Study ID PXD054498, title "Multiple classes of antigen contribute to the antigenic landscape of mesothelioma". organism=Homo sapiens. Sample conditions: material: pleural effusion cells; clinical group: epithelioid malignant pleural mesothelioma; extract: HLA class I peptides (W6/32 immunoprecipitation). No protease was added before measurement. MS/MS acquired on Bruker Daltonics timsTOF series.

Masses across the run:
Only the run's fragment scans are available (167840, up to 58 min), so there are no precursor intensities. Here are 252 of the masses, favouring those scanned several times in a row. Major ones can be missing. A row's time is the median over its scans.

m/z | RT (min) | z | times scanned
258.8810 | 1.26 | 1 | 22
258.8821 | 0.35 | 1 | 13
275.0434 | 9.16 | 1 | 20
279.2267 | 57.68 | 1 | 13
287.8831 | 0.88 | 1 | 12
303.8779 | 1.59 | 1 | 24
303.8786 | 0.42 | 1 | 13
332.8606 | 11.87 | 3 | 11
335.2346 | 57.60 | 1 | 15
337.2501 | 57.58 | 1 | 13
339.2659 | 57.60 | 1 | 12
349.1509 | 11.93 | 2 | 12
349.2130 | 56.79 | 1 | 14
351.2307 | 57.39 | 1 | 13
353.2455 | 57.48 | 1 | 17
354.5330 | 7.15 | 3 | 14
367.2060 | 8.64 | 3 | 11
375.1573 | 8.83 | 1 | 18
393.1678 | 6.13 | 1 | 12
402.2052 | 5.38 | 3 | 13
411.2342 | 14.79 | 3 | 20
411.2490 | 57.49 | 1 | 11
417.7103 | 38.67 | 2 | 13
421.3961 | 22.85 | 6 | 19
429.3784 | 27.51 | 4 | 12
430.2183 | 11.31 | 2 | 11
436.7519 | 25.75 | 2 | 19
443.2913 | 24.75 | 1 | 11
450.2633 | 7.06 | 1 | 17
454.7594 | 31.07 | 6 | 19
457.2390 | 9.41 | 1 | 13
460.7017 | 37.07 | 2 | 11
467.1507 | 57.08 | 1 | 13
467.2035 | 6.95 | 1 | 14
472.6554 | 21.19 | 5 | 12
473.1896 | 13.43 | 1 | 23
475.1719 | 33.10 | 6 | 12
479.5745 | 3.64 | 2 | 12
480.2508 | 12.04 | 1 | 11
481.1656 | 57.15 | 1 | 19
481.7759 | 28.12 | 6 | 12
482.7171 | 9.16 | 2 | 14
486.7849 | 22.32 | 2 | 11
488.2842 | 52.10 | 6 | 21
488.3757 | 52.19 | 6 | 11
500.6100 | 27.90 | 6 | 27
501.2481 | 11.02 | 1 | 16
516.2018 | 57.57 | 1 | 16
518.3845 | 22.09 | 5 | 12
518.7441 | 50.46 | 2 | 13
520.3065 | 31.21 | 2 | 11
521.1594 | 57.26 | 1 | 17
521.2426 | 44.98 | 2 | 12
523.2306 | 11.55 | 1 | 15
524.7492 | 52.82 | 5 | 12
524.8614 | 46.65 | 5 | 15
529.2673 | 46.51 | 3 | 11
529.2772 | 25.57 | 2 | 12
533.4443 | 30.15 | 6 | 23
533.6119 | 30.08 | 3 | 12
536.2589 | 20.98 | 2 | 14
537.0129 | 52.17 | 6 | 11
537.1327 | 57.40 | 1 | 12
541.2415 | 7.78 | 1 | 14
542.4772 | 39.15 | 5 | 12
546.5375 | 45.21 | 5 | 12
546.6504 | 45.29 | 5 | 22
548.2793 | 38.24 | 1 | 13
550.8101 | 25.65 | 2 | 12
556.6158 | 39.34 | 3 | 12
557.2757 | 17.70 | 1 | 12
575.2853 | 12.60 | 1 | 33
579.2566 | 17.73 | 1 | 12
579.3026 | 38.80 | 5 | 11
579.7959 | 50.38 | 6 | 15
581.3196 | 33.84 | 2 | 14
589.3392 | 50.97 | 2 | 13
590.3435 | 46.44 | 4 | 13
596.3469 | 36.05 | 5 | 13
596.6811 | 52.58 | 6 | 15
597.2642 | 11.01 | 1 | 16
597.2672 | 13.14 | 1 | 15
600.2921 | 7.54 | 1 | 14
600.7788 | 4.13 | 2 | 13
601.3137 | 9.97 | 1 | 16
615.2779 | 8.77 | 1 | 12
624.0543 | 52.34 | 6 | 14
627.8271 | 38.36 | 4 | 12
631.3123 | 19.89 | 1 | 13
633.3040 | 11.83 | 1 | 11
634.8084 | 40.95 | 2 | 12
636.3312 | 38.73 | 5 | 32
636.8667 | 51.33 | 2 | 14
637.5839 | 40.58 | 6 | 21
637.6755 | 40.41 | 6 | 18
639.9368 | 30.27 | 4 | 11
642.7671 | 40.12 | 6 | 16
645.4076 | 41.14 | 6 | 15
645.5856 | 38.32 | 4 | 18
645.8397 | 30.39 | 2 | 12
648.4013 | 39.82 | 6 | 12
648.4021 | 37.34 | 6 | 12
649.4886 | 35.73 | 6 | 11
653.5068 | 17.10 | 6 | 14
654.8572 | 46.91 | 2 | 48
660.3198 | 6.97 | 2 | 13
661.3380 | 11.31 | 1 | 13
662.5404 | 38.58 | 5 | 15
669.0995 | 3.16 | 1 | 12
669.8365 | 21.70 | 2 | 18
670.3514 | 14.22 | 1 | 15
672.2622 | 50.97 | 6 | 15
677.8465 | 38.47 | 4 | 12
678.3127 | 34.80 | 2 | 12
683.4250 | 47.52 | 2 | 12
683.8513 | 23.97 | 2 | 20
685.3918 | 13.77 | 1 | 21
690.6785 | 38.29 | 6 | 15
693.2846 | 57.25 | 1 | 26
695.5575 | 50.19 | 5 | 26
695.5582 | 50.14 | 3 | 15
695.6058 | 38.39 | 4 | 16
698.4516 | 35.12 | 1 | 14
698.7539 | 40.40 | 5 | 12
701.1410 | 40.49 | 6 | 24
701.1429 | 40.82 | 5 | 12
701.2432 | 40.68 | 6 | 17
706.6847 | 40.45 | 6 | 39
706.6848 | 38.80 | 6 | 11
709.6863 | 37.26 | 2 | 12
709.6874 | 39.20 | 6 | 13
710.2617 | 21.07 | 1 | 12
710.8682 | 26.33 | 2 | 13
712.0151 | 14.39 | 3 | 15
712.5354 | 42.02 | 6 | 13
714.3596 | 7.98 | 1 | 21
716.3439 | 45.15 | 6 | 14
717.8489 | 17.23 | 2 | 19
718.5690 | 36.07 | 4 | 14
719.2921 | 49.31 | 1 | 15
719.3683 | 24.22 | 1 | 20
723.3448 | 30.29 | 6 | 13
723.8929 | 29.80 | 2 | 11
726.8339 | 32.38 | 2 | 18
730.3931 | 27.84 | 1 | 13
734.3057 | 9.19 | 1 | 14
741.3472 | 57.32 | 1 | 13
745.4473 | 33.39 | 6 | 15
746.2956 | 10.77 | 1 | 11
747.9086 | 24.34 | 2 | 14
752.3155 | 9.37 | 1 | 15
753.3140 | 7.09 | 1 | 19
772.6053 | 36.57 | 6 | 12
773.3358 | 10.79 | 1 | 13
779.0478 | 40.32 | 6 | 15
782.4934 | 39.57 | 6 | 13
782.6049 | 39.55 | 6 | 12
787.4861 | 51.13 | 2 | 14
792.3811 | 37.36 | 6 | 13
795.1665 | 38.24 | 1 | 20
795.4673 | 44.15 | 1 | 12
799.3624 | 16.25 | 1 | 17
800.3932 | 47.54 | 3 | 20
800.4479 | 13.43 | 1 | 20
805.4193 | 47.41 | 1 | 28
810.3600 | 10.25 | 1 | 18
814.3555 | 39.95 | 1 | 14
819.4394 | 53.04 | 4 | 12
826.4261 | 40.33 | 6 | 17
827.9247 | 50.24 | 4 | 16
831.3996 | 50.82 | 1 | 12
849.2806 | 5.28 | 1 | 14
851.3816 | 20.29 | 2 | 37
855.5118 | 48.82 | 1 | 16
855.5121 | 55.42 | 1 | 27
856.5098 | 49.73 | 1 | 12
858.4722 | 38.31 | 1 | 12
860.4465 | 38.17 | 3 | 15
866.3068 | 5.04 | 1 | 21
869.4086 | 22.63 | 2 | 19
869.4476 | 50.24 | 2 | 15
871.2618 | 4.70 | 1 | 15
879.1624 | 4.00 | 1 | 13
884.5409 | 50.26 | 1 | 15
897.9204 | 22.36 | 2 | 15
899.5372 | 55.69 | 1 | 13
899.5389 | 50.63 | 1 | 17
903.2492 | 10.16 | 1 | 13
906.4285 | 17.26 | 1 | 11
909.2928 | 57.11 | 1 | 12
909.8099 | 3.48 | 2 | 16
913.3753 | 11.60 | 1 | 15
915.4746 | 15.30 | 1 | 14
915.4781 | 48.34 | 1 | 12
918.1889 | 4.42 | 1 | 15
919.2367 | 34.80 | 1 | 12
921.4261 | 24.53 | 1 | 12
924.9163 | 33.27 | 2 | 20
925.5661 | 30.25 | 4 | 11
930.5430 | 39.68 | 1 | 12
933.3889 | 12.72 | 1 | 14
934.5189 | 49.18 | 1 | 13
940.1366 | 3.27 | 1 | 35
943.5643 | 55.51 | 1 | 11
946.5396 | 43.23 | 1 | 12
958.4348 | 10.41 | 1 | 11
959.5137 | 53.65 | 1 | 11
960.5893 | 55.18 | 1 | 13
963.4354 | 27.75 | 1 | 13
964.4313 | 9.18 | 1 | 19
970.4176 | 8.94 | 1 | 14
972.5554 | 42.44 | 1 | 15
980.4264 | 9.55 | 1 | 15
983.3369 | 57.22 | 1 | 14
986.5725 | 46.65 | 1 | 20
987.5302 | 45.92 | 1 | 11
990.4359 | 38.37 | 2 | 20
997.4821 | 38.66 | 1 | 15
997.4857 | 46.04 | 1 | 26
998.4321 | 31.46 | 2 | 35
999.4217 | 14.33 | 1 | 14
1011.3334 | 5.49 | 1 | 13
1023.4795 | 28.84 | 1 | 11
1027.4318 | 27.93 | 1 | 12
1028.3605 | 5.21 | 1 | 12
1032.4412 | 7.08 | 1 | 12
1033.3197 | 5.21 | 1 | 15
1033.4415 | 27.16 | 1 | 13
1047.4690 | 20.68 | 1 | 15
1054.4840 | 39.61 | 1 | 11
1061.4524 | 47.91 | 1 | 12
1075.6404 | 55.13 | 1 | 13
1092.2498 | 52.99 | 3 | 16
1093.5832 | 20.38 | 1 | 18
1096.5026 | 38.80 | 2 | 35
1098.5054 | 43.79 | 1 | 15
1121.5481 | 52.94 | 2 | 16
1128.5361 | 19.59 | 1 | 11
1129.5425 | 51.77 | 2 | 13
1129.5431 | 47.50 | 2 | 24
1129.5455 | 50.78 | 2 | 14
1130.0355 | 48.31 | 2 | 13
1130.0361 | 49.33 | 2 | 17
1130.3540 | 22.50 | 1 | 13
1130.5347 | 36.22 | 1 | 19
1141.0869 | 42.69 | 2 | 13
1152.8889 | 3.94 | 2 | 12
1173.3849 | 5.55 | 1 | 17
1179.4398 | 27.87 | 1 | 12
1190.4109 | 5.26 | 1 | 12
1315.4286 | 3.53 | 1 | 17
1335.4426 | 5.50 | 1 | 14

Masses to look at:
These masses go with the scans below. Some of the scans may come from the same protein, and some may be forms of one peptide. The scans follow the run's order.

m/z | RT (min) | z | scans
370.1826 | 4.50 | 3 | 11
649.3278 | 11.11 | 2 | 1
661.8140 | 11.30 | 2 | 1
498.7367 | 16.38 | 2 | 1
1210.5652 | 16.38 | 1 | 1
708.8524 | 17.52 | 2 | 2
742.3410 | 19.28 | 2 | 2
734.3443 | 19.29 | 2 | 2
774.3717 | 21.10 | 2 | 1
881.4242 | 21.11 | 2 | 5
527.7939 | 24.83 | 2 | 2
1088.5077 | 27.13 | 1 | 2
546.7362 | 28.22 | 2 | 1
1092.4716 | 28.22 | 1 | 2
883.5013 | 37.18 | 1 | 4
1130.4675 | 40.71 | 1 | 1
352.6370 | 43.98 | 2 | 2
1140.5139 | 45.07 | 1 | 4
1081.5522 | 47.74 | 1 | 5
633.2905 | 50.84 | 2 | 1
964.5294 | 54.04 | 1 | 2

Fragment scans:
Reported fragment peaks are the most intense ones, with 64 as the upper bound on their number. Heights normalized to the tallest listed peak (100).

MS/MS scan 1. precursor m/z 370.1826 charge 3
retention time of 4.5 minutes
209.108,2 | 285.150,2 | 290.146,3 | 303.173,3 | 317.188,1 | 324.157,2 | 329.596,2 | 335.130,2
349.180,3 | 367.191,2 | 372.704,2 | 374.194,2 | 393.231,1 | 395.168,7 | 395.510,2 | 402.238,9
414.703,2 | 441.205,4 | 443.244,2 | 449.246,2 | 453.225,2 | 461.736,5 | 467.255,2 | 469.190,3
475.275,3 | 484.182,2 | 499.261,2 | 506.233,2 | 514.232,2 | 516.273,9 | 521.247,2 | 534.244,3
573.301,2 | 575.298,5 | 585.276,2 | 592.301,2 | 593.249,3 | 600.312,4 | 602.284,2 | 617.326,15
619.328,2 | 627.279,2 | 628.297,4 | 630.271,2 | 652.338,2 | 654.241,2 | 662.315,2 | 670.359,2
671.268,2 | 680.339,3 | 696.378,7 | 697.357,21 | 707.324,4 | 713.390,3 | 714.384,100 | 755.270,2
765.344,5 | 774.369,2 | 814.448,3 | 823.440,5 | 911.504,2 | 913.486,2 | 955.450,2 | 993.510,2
Proposed peptide: DAAHPTNVQR (0.99)
Source protein: Catenin beta-1 (CTNNB1, P35222)
Interpreted peaks:
303.173 y2
349.180 y6-NH3²⁺
395.168 b4
402.238 y3
453.225 y8-NH3²⁺
461.736 y8²⁺
499.261 y4-NH3
516.273 y4
593.249 b6
600.312 y5-NH3
617.326 y5
696.378 y6-H2O
697.357 y6-NH3
707.324 b7
714.384 y6
993.510 y9

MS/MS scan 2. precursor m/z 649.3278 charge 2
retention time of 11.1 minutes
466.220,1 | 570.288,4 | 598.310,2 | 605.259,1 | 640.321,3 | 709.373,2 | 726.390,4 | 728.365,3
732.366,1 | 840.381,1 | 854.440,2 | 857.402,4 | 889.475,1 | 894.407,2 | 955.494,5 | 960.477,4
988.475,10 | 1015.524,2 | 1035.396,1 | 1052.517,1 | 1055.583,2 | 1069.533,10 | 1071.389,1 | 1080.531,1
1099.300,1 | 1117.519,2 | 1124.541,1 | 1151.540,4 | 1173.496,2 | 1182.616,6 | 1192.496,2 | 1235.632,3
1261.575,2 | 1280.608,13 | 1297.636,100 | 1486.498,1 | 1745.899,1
Proposed peptide: DLNTQRPYYK (0.99)
Source protein: TYRO protein tyrosine kinase-binding protein (TYROBP, O43914)
Interpreted peaks:
570.288 y4
640.321 parent-H2O²⁺
726.390 y5
728.365 b6
854.440 y6
955.494 y7
960.477 a8
988.475 b8
1052.517 y8-NH3
1069.533 y8
1151.540 b9
1182.616 y9
1297.636 parent

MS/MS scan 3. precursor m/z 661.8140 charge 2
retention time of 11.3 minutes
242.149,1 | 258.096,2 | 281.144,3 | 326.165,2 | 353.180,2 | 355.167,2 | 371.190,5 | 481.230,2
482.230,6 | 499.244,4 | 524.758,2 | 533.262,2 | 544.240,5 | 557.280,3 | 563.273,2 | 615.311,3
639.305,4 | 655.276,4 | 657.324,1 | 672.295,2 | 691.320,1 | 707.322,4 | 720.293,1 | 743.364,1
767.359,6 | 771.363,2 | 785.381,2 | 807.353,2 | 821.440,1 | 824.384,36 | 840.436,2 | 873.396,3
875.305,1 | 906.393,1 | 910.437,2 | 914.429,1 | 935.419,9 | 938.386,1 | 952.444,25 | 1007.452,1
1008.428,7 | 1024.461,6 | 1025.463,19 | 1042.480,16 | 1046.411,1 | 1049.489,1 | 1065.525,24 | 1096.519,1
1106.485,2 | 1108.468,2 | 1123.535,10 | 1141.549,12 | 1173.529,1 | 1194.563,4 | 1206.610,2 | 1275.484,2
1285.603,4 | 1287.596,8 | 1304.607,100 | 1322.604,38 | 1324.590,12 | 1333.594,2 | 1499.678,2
Proposed peptide: QELQGQRSDVY (0.99)
Source protein: TYRO protein tyrosine kinase-binding protein (TYROBP, O43914)
Interpreted peaks:
242.149 LQ internal
281.144 y2
353.180 b3-H2O
371.190 b3
481.230 b4-H2O
499.244 b4
524.758 y9-NH3²⁺
533.262 y9²⁺
639.305 y5
767.359 y6
807.353 y7-NH3
824.384 y7
840.436 b7
910.437 b8-NH3
935.419 y8-NH3
952.444 y8
1024.461 b9-H2O
1025.463 b9-NH3
1042.480 b9
1065.525 y9
1123.535 b10-H2O
1141.549 b10
1194.563 y10
1322.604 parent

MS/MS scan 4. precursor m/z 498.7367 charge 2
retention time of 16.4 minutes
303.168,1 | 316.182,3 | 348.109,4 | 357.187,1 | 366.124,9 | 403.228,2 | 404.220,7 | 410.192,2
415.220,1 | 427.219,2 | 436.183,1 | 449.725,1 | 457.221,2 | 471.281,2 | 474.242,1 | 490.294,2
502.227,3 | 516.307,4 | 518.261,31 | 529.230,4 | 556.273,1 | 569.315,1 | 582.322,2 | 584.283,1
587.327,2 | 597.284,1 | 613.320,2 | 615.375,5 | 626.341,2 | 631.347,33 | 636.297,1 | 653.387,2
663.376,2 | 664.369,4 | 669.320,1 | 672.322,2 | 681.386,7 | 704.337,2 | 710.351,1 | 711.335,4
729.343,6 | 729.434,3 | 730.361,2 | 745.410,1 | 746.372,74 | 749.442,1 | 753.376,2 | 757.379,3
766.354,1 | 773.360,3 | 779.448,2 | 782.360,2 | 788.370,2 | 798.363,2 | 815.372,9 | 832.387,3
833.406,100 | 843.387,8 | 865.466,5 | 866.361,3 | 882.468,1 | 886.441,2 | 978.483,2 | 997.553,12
Proposed peptide: YSDLNTQR (0.99)
Source protein: TYRO protein tyrosine kinase-binding protein (TYROBP, O43914)
Interpreted peaks:
303.168 y2
316.182 y5²⁺
348.109 b3-H2O
366.124 b3
404.220 y3
518.261 y4
631.347 y5
729.343 y6-NH3
746.372 y6
833.406 y7

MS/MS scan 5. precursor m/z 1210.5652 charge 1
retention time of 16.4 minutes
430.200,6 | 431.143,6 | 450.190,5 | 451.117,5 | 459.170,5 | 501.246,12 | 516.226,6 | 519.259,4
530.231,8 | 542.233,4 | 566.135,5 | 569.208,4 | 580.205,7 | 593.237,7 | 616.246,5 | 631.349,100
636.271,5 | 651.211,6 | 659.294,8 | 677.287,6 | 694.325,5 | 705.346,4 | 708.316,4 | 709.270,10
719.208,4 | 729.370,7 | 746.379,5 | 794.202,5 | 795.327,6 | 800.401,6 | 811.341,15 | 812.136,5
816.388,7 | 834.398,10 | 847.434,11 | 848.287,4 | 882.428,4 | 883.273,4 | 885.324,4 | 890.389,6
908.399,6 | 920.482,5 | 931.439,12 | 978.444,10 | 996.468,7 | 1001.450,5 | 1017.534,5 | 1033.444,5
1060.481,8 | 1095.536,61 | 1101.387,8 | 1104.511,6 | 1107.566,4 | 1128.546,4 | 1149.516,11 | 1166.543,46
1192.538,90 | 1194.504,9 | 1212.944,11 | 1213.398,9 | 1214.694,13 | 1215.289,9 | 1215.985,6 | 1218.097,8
Proposed peptide: DVYSDLNTQR (0.99)
Source protein: TYRO protein tyrosine kinase-binding protein (TYROBP, O43914)
Interpreted peaks:
631.349 y5
746.379 y6
816.388 y7-NH3
890.389 b8-H2O
908.399 b8
978.444 y8-H2O
996.468 y8
1095.536 y9
1192.538 parent-H2O

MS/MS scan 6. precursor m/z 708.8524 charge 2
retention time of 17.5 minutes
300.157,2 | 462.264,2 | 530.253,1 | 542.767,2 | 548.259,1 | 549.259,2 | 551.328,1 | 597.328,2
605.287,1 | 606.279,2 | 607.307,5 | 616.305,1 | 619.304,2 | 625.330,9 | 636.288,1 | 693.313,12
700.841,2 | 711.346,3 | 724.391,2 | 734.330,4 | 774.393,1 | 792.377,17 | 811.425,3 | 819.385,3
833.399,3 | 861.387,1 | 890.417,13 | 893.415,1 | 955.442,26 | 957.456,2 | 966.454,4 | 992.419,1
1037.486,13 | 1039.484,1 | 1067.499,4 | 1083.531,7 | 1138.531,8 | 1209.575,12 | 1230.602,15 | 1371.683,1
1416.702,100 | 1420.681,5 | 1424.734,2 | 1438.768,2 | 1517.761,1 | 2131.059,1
Proposed peptide: SVFKYVSGSSAER (0.99)
Source protein: Rhomboid domain-containing protein 2 (RHBDD2, Q6NTF9)
Interpreted peaks:
462.264 b4
549.259 y5
597.328 a5
606.279 y6
625.330 b5
693.313 y7
724.391 b6
792.377 y8
811.425 b7
955.442 y9
1083.531 y10
1230.602 y11
1416.702 parent

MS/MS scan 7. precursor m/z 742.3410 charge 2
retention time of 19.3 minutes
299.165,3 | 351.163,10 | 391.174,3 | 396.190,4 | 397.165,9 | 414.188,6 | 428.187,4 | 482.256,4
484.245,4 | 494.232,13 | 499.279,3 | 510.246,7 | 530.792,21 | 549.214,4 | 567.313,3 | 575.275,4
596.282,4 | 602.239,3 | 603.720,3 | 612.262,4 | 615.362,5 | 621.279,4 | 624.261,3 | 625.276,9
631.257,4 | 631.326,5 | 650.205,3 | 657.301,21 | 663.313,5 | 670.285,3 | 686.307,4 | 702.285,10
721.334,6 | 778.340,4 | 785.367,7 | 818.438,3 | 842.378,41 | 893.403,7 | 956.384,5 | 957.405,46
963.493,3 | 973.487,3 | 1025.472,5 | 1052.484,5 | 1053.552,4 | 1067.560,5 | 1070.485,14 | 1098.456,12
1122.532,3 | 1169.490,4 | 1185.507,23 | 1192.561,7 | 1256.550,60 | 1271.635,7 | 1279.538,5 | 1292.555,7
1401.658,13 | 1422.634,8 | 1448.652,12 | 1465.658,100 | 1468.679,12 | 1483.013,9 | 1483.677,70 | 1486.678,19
Proposed peptide: QVADIDGQYAM(+15.99)TR (0.99)
Source protein: Catenin beta-1 (CTNNB1, P35222)
Interpreted peaks:
299.165 b3
396.190 b4-H2O
397.165 b4-NH3
414.188 b4
494.232 y4
510.246 b5-NH3
625.276 b6-NH3
657.301 y5
785.367 y6
842.378 y7
893.403 y8-CH4SO
957.405 y8
1052.484 y9-H2O
1070.485 y9
1185.507 y10
1192.561 y11-CH4SO
1256.550 y11
1292.555 b12-NH3
1483.677 parent

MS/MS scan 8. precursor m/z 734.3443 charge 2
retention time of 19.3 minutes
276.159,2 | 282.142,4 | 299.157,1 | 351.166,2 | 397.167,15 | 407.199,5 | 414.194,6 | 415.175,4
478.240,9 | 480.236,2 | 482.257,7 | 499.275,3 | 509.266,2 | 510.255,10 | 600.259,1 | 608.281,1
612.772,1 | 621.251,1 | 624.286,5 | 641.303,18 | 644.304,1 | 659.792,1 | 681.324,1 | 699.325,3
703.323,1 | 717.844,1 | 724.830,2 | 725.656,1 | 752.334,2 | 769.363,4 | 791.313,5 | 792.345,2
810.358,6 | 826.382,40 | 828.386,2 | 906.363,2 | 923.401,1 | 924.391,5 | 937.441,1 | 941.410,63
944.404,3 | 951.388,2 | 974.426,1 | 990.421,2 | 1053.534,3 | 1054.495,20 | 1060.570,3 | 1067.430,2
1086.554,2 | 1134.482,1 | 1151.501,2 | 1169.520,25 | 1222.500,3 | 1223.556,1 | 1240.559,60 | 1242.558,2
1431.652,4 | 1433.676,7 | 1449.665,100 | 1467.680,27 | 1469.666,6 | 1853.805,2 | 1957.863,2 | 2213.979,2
Compared with scan 7, this peptide measures about 15.99 Da lighter. Shared peaks include scan 7's b4. Shifted by that mass: scan 7's y4 to 478.240, y5 to 641.303, y6 to 769.363, y7 to 826.382, y8 to 941.410.
Proposed peptide: QVADIDGQYAMTR (0.99)
Source protein: Catenin beta-1 (CTNNB1, P35222)
Interpreted peaks:
276.159 y2
282.142 b3-NH3
397.167 b4-NH3
407.199 y3
414.194 b4
415.175 ADID internal
478.240 y4
509.266 b5-H2O
510.255 b5-NH3
624.286 b6-H2O
641.303 y5
681.324 b7-H2O
699.325 b7
752.334 y6-NH3
769.363 y6
810.358 b8-NH3
826.382 y7
923.401 y8-H2O
924.391 y8-NH3
941.410 y8
1054.495 y9
1151.501 y10-H2O
1169.520 y10
1240.559 y11
1467.680 parent

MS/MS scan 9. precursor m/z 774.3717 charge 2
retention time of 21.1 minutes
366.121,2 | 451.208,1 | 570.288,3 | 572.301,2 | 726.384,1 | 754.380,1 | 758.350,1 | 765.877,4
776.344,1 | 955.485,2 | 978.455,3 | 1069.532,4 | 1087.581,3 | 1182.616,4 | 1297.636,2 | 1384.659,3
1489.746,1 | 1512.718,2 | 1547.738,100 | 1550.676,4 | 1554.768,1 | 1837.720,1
Compared with scan 2, this peptide measures about 250.09 Da heavier. The peaks in common include that scan's y4, y5, y7, y8 and y9. Moved by the same mass: scan 2's b6 to 978.455 (b8 here).
Proposed peptide: YSDLNTQRPYYK (0.99)
Source protein: TYRO protein tyrosine kinase-binding protein (TYROBP, O43914)
Interpreted peaks:
366.121 b3
570.288 y4
726.384 y5
955.485 y7
978.455 b8
1069.532 y8
1182.616 y9
1297.636 y10
1384.659 y11
1547.738 parent

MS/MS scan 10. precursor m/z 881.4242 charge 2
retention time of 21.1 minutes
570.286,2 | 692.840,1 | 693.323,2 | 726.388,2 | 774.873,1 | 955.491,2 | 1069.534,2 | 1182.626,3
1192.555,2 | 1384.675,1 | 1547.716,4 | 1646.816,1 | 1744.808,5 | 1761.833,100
Compared with scan 9, this peptide measures about 214.11 Da heavier. The peaks in common include scan 9's y4, y5, y7, y8, y9 and y11. Shifted by that mass: that scan's b8 to 1192.555 (b10 here).
Proposed peptide: DVYSDLNTQRPYYK (0.99)
Source protein: TYRO protein tyrosine kinase-binding protein (TYROBP, O43914)
Interpreted peaks:
570.286 y4
692.840 y11²⁺
726.388 y5
955.491 y7
1069.534 y8
1182.626 y9
1192.555 b10
1384.675 y11
1547.716 y12
1646.816 y13
1761.833 parent

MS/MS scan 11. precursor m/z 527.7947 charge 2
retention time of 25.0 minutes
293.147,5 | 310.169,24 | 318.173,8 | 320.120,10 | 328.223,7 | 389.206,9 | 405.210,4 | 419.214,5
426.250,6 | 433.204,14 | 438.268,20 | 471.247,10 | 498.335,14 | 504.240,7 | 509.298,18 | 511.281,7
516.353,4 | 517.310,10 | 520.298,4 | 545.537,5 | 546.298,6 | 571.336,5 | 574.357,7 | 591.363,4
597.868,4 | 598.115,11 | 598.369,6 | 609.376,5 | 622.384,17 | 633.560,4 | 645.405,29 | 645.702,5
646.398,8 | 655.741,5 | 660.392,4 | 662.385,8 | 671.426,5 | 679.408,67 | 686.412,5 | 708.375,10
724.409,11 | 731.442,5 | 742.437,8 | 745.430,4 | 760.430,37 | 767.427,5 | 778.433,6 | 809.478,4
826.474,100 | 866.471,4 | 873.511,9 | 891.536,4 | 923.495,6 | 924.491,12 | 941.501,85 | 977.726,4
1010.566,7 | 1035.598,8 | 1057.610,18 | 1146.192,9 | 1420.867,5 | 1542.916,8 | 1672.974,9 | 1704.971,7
Proposed peptide: IDFGLAKKY (0.99)
Source protein: Casein kinase I isoform alpha (CSNK1A1, P48729) (or a close relative)
Interpreted peaks:
293.147 y2-NH3
310.169 y2
318.173 FGL internal
320.120 DFG internal
405.210 a4
433.204 b4
438.268 y3
471.247 y8²⁺
509.298 y4
546.298 b5
622.384 y5
662.385 y6-NH3
679.408 y6
745.430 b7
826.474 y7
873.511 b8
923.495 y8-H2O
924.491 y8-NH3
941.501 y8

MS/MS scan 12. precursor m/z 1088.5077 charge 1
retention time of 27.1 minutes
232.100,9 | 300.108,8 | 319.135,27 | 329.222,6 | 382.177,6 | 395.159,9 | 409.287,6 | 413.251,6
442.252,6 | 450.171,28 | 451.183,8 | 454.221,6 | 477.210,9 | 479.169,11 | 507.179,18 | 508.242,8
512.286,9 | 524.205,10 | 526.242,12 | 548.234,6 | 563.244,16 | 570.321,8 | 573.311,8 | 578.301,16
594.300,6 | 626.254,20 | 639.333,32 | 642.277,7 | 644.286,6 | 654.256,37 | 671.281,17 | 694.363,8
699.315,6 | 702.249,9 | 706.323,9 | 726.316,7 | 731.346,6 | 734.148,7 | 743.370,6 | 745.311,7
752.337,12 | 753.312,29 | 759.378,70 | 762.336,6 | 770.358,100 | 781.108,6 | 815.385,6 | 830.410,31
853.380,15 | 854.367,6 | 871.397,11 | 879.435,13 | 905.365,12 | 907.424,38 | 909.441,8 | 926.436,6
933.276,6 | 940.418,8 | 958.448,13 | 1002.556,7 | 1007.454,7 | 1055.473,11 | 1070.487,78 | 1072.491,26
Proposed peptide: EEAPVLMHY (0.99)
Source protein: Prostaglandin G/H synthase 1 (PTGS1, P23219)
Interpreted peaks:
319.135 y2
450.171 y3
508.242 b5-H2O
526.242 b5
563.244 y4
578.301 PVLMH internal
639.333 b6
752.337 b7-H2O
759.378 y6
770.358 b7
830.410 y7
879.435 a8
907.424 b8
1070.487 parent-H2O

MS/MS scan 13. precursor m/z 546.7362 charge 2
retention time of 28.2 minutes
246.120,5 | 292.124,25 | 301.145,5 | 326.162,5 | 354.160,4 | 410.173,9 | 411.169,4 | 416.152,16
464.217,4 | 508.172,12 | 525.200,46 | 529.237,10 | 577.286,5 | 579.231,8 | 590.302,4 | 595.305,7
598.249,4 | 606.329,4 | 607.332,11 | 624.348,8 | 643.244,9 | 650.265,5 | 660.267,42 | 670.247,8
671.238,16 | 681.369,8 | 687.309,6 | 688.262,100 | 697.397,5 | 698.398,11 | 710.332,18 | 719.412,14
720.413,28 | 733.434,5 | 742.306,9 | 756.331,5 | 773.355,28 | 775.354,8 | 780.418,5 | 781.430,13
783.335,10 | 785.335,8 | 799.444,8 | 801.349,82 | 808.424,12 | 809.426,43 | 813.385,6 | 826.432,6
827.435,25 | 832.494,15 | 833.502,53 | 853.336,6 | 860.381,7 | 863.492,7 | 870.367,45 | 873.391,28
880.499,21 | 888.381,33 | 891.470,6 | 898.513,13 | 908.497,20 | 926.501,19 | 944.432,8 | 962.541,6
Proposed peptide: NSAHDYISW (0.99)
Source protein: Prostaglandin G/H synthase 1 (PTGS1, P23219)
Interpreted peaks:
292.124 y2
410.173 b4
411.169 b4 13C
416.152 HDY internal
508.172 b5-NH3
525.200 b5
529.237 HDYI internal
660.267 a6
670.247 b6-H2O
671.238 b6-NH3
688.262 b6
773.355 a7
783.335 b7-H2O
801.349 b7
860.381 a8
870.367 b8-H2O
873.391 y7-H2O
888.381 b8
Probable co-eluting peptide: EEIIRGQVF, 2+, precursor 545.79. Ions: y5 606.329, y6 719.412, b7 826.432, y7 832.494

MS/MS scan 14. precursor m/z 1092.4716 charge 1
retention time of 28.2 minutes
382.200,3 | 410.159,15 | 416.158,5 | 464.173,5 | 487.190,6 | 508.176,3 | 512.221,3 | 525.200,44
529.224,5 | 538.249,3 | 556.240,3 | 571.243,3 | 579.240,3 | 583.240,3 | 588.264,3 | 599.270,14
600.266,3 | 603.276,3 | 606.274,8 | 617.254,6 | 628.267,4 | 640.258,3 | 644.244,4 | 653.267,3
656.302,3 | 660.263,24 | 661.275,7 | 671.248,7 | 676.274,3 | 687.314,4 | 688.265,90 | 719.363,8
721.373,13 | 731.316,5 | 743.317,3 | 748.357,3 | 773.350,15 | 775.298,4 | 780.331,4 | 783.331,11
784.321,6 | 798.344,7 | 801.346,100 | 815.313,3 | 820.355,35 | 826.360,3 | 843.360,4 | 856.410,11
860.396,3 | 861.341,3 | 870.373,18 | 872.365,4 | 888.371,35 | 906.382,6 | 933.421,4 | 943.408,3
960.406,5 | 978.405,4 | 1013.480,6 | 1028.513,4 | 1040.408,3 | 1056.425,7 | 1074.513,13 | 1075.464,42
The same neutral mass as scan 13, at another charge and at about the same time. The peaks in common include scan 13's b5, b6, b7 and b8.
Proposed peptide: NSAHDYISW (0.99)
Source protein: Prostaglandin G/H synthase 1 (PTGS1, P23219)
Interpreted peaks:
416.158 HDY internal
487.190 AHDY internal
508.176 b5-NH3
525.200 b5
660.263 a6
661.275 a6 13C
671.248 b6-NH3
688.265 b6
773.350 a7
783.331 b7-H2O
784.321 b7-NH3
801.346 b7
820.355 y6
870.373 b8-H2O
888.371 b8
960.406 y8-H2O
978.405 y8

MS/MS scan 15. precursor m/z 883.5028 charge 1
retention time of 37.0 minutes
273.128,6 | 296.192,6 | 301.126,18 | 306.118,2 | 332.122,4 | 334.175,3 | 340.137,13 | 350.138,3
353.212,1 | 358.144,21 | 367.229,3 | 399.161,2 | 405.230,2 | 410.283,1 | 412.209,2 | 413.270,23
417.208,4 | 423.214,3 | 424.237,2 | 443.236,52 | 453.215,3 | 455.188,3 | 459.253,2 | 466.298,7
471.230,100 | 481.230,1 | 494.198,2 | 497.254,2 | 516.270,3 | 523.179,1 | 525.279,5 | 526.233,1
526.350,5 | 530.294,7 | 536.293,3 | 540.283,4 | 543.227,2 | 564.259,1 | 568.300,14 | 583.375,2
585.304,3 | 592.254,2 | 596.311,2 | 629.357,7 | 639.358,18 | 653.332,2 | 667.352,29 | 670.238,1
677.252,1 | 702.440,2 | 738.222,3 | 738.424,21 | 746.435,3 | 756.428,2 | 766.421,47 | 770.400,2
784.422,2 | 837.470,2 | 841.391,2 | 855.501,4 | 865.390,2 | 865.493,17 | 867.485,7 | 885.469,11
Proposed peptide: HYGLPVVV (0.98)
Source protein: Catenin beta-1 (CTNNB1, P35222)
Interpreted peaks:
273.128 a2
296.192 PVV internal
301.126 b2
334.175 YGL internal
358.144 b3
367.229 GLPV internal
413.270 y4
443.236 a4
453.215 b4-H2O
471.230 b4
526.350 y5
583.375 y6
639.358 a6
667.352 b6
738.424 a7
746.435 y7
766.421 b7
865.493 parent-H2O

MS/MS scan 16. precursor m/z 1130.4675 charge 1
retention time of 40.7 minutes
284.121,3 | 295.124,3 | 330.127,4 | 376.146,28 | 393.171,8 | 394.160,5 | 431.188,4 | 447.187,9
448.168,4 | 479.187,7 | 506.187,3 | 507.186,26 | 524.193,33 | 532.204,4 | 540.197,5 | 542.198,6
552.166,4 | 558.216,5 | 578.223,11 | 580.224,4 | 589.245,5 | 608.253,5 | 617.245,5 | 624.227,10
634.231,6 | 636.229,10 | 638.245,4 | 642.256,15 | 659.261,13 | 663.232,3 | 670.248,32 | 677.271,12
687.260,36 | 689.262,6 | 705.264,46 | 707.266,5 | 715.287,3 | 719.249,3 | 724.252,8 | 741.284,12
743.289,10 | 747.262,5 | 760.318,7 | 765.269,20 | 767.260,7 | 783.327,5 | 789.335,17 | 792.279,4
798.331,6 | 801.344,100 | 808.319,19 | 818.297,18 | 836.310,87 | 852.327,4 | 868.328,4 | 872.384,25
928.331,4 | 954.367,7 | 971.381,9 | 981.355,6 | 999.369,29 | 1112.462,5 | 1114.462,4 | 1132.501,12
Proposed peptide: EEAPDYMYL (0.99)
Source protein: Casein kinase I isoform alpha (CSNK1A1, P48729)
Interpreted peaks:
284.121 APD internal
330.127 b3
376.146 PDY internal
447.187 APDY internal
507.186 PDYM internal
524.193 b5-H2O
542.198 b5
670.248 PDYMY internal
677.271 a6
687.260 b6-H2O
705.264 b6
783.327 y6-H2O
801.344 y6
808.319 a7
818.297 b7-H2O
836.310 b7
872.384 y7
971.381 a8
981.355 b8-H2O
999.369 b8
1112.462 parent-H2O

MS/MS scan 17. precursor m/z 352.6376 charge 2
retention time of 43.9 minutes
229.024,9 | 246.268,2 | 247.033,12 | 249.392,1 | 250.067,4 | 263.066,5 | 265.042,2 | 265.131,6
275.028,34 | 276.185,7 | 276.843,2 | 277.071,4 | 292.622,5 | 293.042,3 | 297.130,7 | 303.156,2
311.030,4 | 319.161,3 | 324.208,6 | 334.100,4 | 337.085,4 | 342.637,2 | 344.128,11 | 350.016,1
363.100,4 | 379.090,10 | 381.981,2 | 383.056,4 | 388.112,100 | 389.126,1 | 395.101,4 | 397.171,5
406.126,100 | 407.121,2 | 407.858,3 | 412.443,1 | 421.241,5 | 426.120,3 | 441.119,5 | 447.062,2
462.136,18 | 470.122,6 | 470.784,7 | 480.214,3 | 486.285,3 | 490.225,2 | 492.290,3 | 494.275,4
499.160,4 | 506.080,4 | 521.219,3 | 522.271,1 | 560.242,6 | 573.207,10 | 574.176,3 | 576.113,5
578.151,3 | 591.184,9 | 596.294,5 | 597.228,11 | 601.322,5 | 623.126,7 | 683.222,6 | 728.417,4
Proposed peptide: no reliable match

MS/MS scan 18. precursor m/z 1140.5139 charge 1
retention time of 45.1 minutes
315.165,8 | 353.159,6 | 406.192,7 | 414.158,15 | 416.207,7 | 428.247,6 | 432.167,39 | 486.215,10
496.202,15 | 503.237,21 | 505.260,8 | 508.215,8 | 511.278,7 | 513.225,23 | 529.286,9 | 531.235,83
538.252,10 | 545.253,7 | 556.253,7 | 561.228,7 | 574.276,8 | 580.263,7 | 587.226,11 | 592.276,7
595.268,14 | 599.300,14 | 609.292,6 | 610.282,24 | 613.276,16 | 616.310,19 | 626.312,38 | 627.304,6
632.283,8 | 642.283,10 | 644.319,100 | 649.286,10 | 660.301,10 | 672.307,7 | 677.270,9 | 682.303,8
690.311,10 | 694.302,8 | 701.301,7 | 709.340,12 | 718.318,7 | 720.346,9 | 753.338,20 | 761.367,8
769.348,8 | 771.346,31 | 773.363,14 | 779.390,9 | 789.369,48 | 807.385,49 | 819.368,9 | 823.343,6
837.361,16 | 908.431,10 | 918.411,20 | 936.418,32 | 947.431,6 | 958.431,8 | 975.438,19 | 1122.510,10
Proposed peptide: DTSQVLYEW (0.99)
Source protein: Catenin beta-1 (CTNNB1, P35222)
Interpreted peaks:
315.165 SQV internal
406.192 LYE internal
414.158 b4-H2O
416.207 TSQV internal
428.247 SQVL internal
432.167 b4
503.237 a5
505.260 VLYE internal
513.225 b5-H2O
531.235 b5
592.276 y4-H2O
610.282 y4
626.312 b6-H2O
644.319 b6
709.340 y5
779.390 a7
789.369 b7-H2O
807.385 b7
908.431 a8
918.411 b8-H2O
936.418 b8
1122.510 parent-H2O

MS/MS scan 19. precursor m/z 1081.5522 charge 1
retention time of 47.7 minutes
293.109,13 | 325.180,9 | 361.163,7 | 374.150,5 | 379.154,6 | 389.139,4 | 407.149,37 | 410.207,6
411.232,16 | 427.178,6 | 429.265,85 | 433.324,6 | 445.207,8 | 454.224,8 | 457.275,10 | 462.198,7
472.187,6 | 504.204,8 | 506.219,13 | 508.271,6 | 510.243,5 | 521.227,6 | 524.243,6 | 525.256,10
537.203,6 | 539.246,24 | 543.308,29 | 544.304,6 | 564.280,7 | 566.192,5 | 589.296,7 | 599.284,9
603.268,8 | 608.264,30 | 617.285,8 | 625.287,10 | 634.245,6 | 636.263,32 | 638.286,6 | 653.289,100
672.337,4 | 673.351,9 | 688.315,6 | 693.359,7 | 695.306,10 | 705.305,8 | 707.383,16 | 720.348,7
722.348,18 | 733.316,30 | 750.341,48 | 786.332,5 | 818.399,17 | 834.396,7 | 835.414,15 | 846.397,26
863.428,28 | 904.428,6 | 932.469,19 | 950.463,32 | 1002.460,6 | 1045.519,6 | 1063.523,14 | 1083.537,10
Proposed peptide: FVYENPISL (0.99)
Source protein: Rhomboid domain-containing protein 2 (RHBDD2, Q6NTF9)
Interpreted peaks:
293.109 YE internal
325.180 NPI internal
389.139 YEN-H2O internal
407.149 YEN internal
410.207 b3
429.265 y4
454.224 ENPI internal
504.204 YENP internal
506.219 VYEN internal
521.227 b4-H2O
539.246 b4
543.308 y5
544.304 y5 13C
625.287 a5
636.263 b5-NH3
653.289 b5
672.337 y6
722.348 a6
733.316 b6-NH3
750.341 b6
818.399 y7-NH3
835.414 y7
846.397 b7-NH3
863.428 b7
932.469 b8-H2O
950.463 b8
1063.523 parent-H2O

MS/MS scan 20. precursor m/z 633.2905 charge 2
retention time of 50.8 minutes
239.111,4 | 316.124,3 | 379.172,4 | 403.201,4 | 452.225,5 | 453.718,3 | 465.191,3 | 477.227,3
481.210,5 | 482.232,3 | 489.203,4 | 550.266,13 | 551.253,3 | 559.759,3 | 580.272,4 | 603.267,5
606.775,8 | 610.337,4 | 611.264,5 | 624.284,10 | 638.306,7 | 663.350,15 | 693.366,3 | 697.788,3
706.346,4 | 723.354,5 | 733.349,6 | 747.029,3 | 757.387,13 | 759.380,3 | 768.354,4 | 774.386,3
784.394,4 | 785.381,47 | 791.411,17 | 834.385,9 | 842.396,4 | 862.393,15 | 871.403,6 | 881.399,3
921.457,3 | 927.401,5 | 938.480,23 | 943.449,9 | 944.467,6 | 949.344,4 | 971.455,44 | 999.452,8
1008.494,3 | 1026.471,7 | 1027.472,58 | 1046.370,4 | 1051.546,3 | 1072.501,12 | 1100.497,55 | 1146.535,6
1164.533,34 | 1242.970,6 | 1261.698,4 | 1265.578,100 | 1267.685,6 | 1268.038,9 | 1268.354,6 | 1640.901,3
Proposed peptide: THGRWFWEF (0.99)
Source protein: Prostaglandin G/H synthase 1 (PTGS1, P23219)
Interpreted peaks:
239.111 b2
316.124 WE internal
452.225 b4
477.227 b7-H2O²⁺
481.210 y3
624.284 parent-H2O²⁺
638.306 b5
757.387 a6
768.354 b6-NH3
785.381 b6
943.449 a7
944.467 a7 13C
971.455 b7
1027.472 y7
1072.501 a8
1100.497 b8
1146.535 y8-H2O
1164.533 y8
1265.578 parent

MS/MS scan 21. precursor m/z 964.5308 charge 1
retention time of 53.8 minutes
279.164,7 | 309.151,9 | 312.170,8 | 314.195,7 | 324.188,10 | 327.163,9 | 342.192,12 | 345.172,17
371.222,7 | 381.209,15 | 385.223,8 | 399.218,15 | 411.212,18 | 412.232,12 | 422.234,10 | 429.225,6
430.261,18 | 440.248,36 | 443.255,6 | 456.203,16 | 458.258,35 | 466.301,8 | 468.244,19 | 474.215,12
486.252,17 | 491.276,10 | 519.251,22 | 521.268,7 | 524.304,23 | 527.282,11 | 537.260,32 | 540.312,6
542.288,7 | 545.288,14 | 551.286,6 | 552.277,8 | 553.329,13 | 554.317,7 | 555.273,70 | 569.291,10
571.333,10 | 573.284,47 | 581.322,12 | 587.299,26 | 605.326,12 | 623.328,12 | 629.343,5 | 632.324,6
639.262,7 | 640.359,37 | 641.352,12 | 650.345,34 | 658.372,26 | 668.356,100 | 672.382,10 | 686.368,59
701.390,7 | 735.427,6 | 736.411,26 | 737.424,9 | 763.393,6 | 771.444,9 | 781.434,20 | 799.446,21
Proposed peptide: EVIGSSLLF (0.99)
Source protein: Inositol-trisphosphate 3-kinase A (ITPKA, P23677) (or a close relative)
Interpreted peaks:
279.164 y2
314.195 a3
342.192 b3
345.172 IGSS internal
371.222 a4
381.209 b4-H2O
399.218 b4
458.258 a5
468.244 b5-H2O
486.252 b5
545.288 a6
555.273 b6-H2O
573.284 b6
605.326 y6-H2O
623.328 y6
658.372 a7
668.356 b7-H2O
686.368 b7
736.411 y7
737.424 y7 13C
771.444 a8
781.434 b8-H2O
799.446 b8

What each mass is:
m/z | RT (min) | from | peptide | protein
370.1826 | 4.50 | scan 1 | DAAHPTNVQR | CTNNB1
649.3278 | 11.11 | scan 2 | DLNTQRPYYK | TYROBP
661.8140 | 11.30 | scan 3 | QELQGQRSDVY | TYROBP
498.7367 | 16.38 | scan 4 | YSDLNTQR | TYROBP
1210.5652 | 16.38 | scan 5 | DVYSDLNTQR | TYROBP
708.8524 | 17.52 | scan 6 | SVFKYVSGSSAER | RHBDD2
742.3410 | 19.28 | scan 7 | QVADIDGQYAM(+15.99)TR | CTNNB1
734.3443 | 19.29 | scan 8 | QVADIDGQYAMTR | CTNNB1
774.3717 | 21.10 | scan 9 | YSDLNTQRPYYK | TYROBP
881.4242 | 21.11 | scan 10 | DVYSDLNTQRPYYK | TYROBP
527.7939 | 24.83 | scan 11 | IDFGLAKKY | CSNK1A1 (or a close relative)
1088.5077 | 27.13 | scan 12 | EEAPVLMHY | PTGS1
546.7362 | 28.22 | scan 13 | NSAHDYISW | PTGS1
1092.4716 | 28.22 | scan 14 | NSAHDYISW | PTGS1
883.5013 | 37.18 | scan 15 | HYGLPVVV | CTNNB1
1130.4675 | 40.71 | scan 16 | EEAPDYMYL | CSNK1A1
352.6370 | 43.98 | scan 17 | unknown | -
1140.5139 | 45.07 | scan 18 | DTSQVLYEW | CTNNB1
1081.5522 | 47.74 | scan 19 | FVYENPISL | RHBDD2
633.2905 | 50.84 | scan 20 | THGRWFWEF | PTGS1
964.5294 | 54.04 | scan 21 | EVIGSSLLF | ITPKA (or a close relative)

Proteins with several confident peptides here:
- Scans 1, 7, 8, 15 and 18: 4 peptides of Catenin beta-1 (CTNNB1, P35222). These scans cover residues 58-66, 78-90, 115-124 and 488-495 of its 781 residues.
- Scans 2, 3, 4, 5, 9 and 10: 6 peptides of TYRO protein tyrosine kinase-binding protein (TYROBP, O43914). These scans cover residues 92-113 of its 113 residues.
- Scans 6 and 19: 2 peptides of Rhomboid domain-containing protein 2 (RHBDD2, Q6NTF9). These scans cover residues 68-76 and 227-239 of its 364 residues.
- Scans 11 and 16: 2 peptides of Casein kinase I isoform alpha (CSNK1A1, P48729). These scans cover residues 156-164 and 269-277 of its 337 residues. 1 of the peptides could also come from a close relative.
- Scans 12, 13, 14 and 20: 3 peptides of Prostaglandin G/H synthase 1 (PTGS1, P23219). These scans cover residues 93-101, 130-138 and 266-274 of its 599 residues.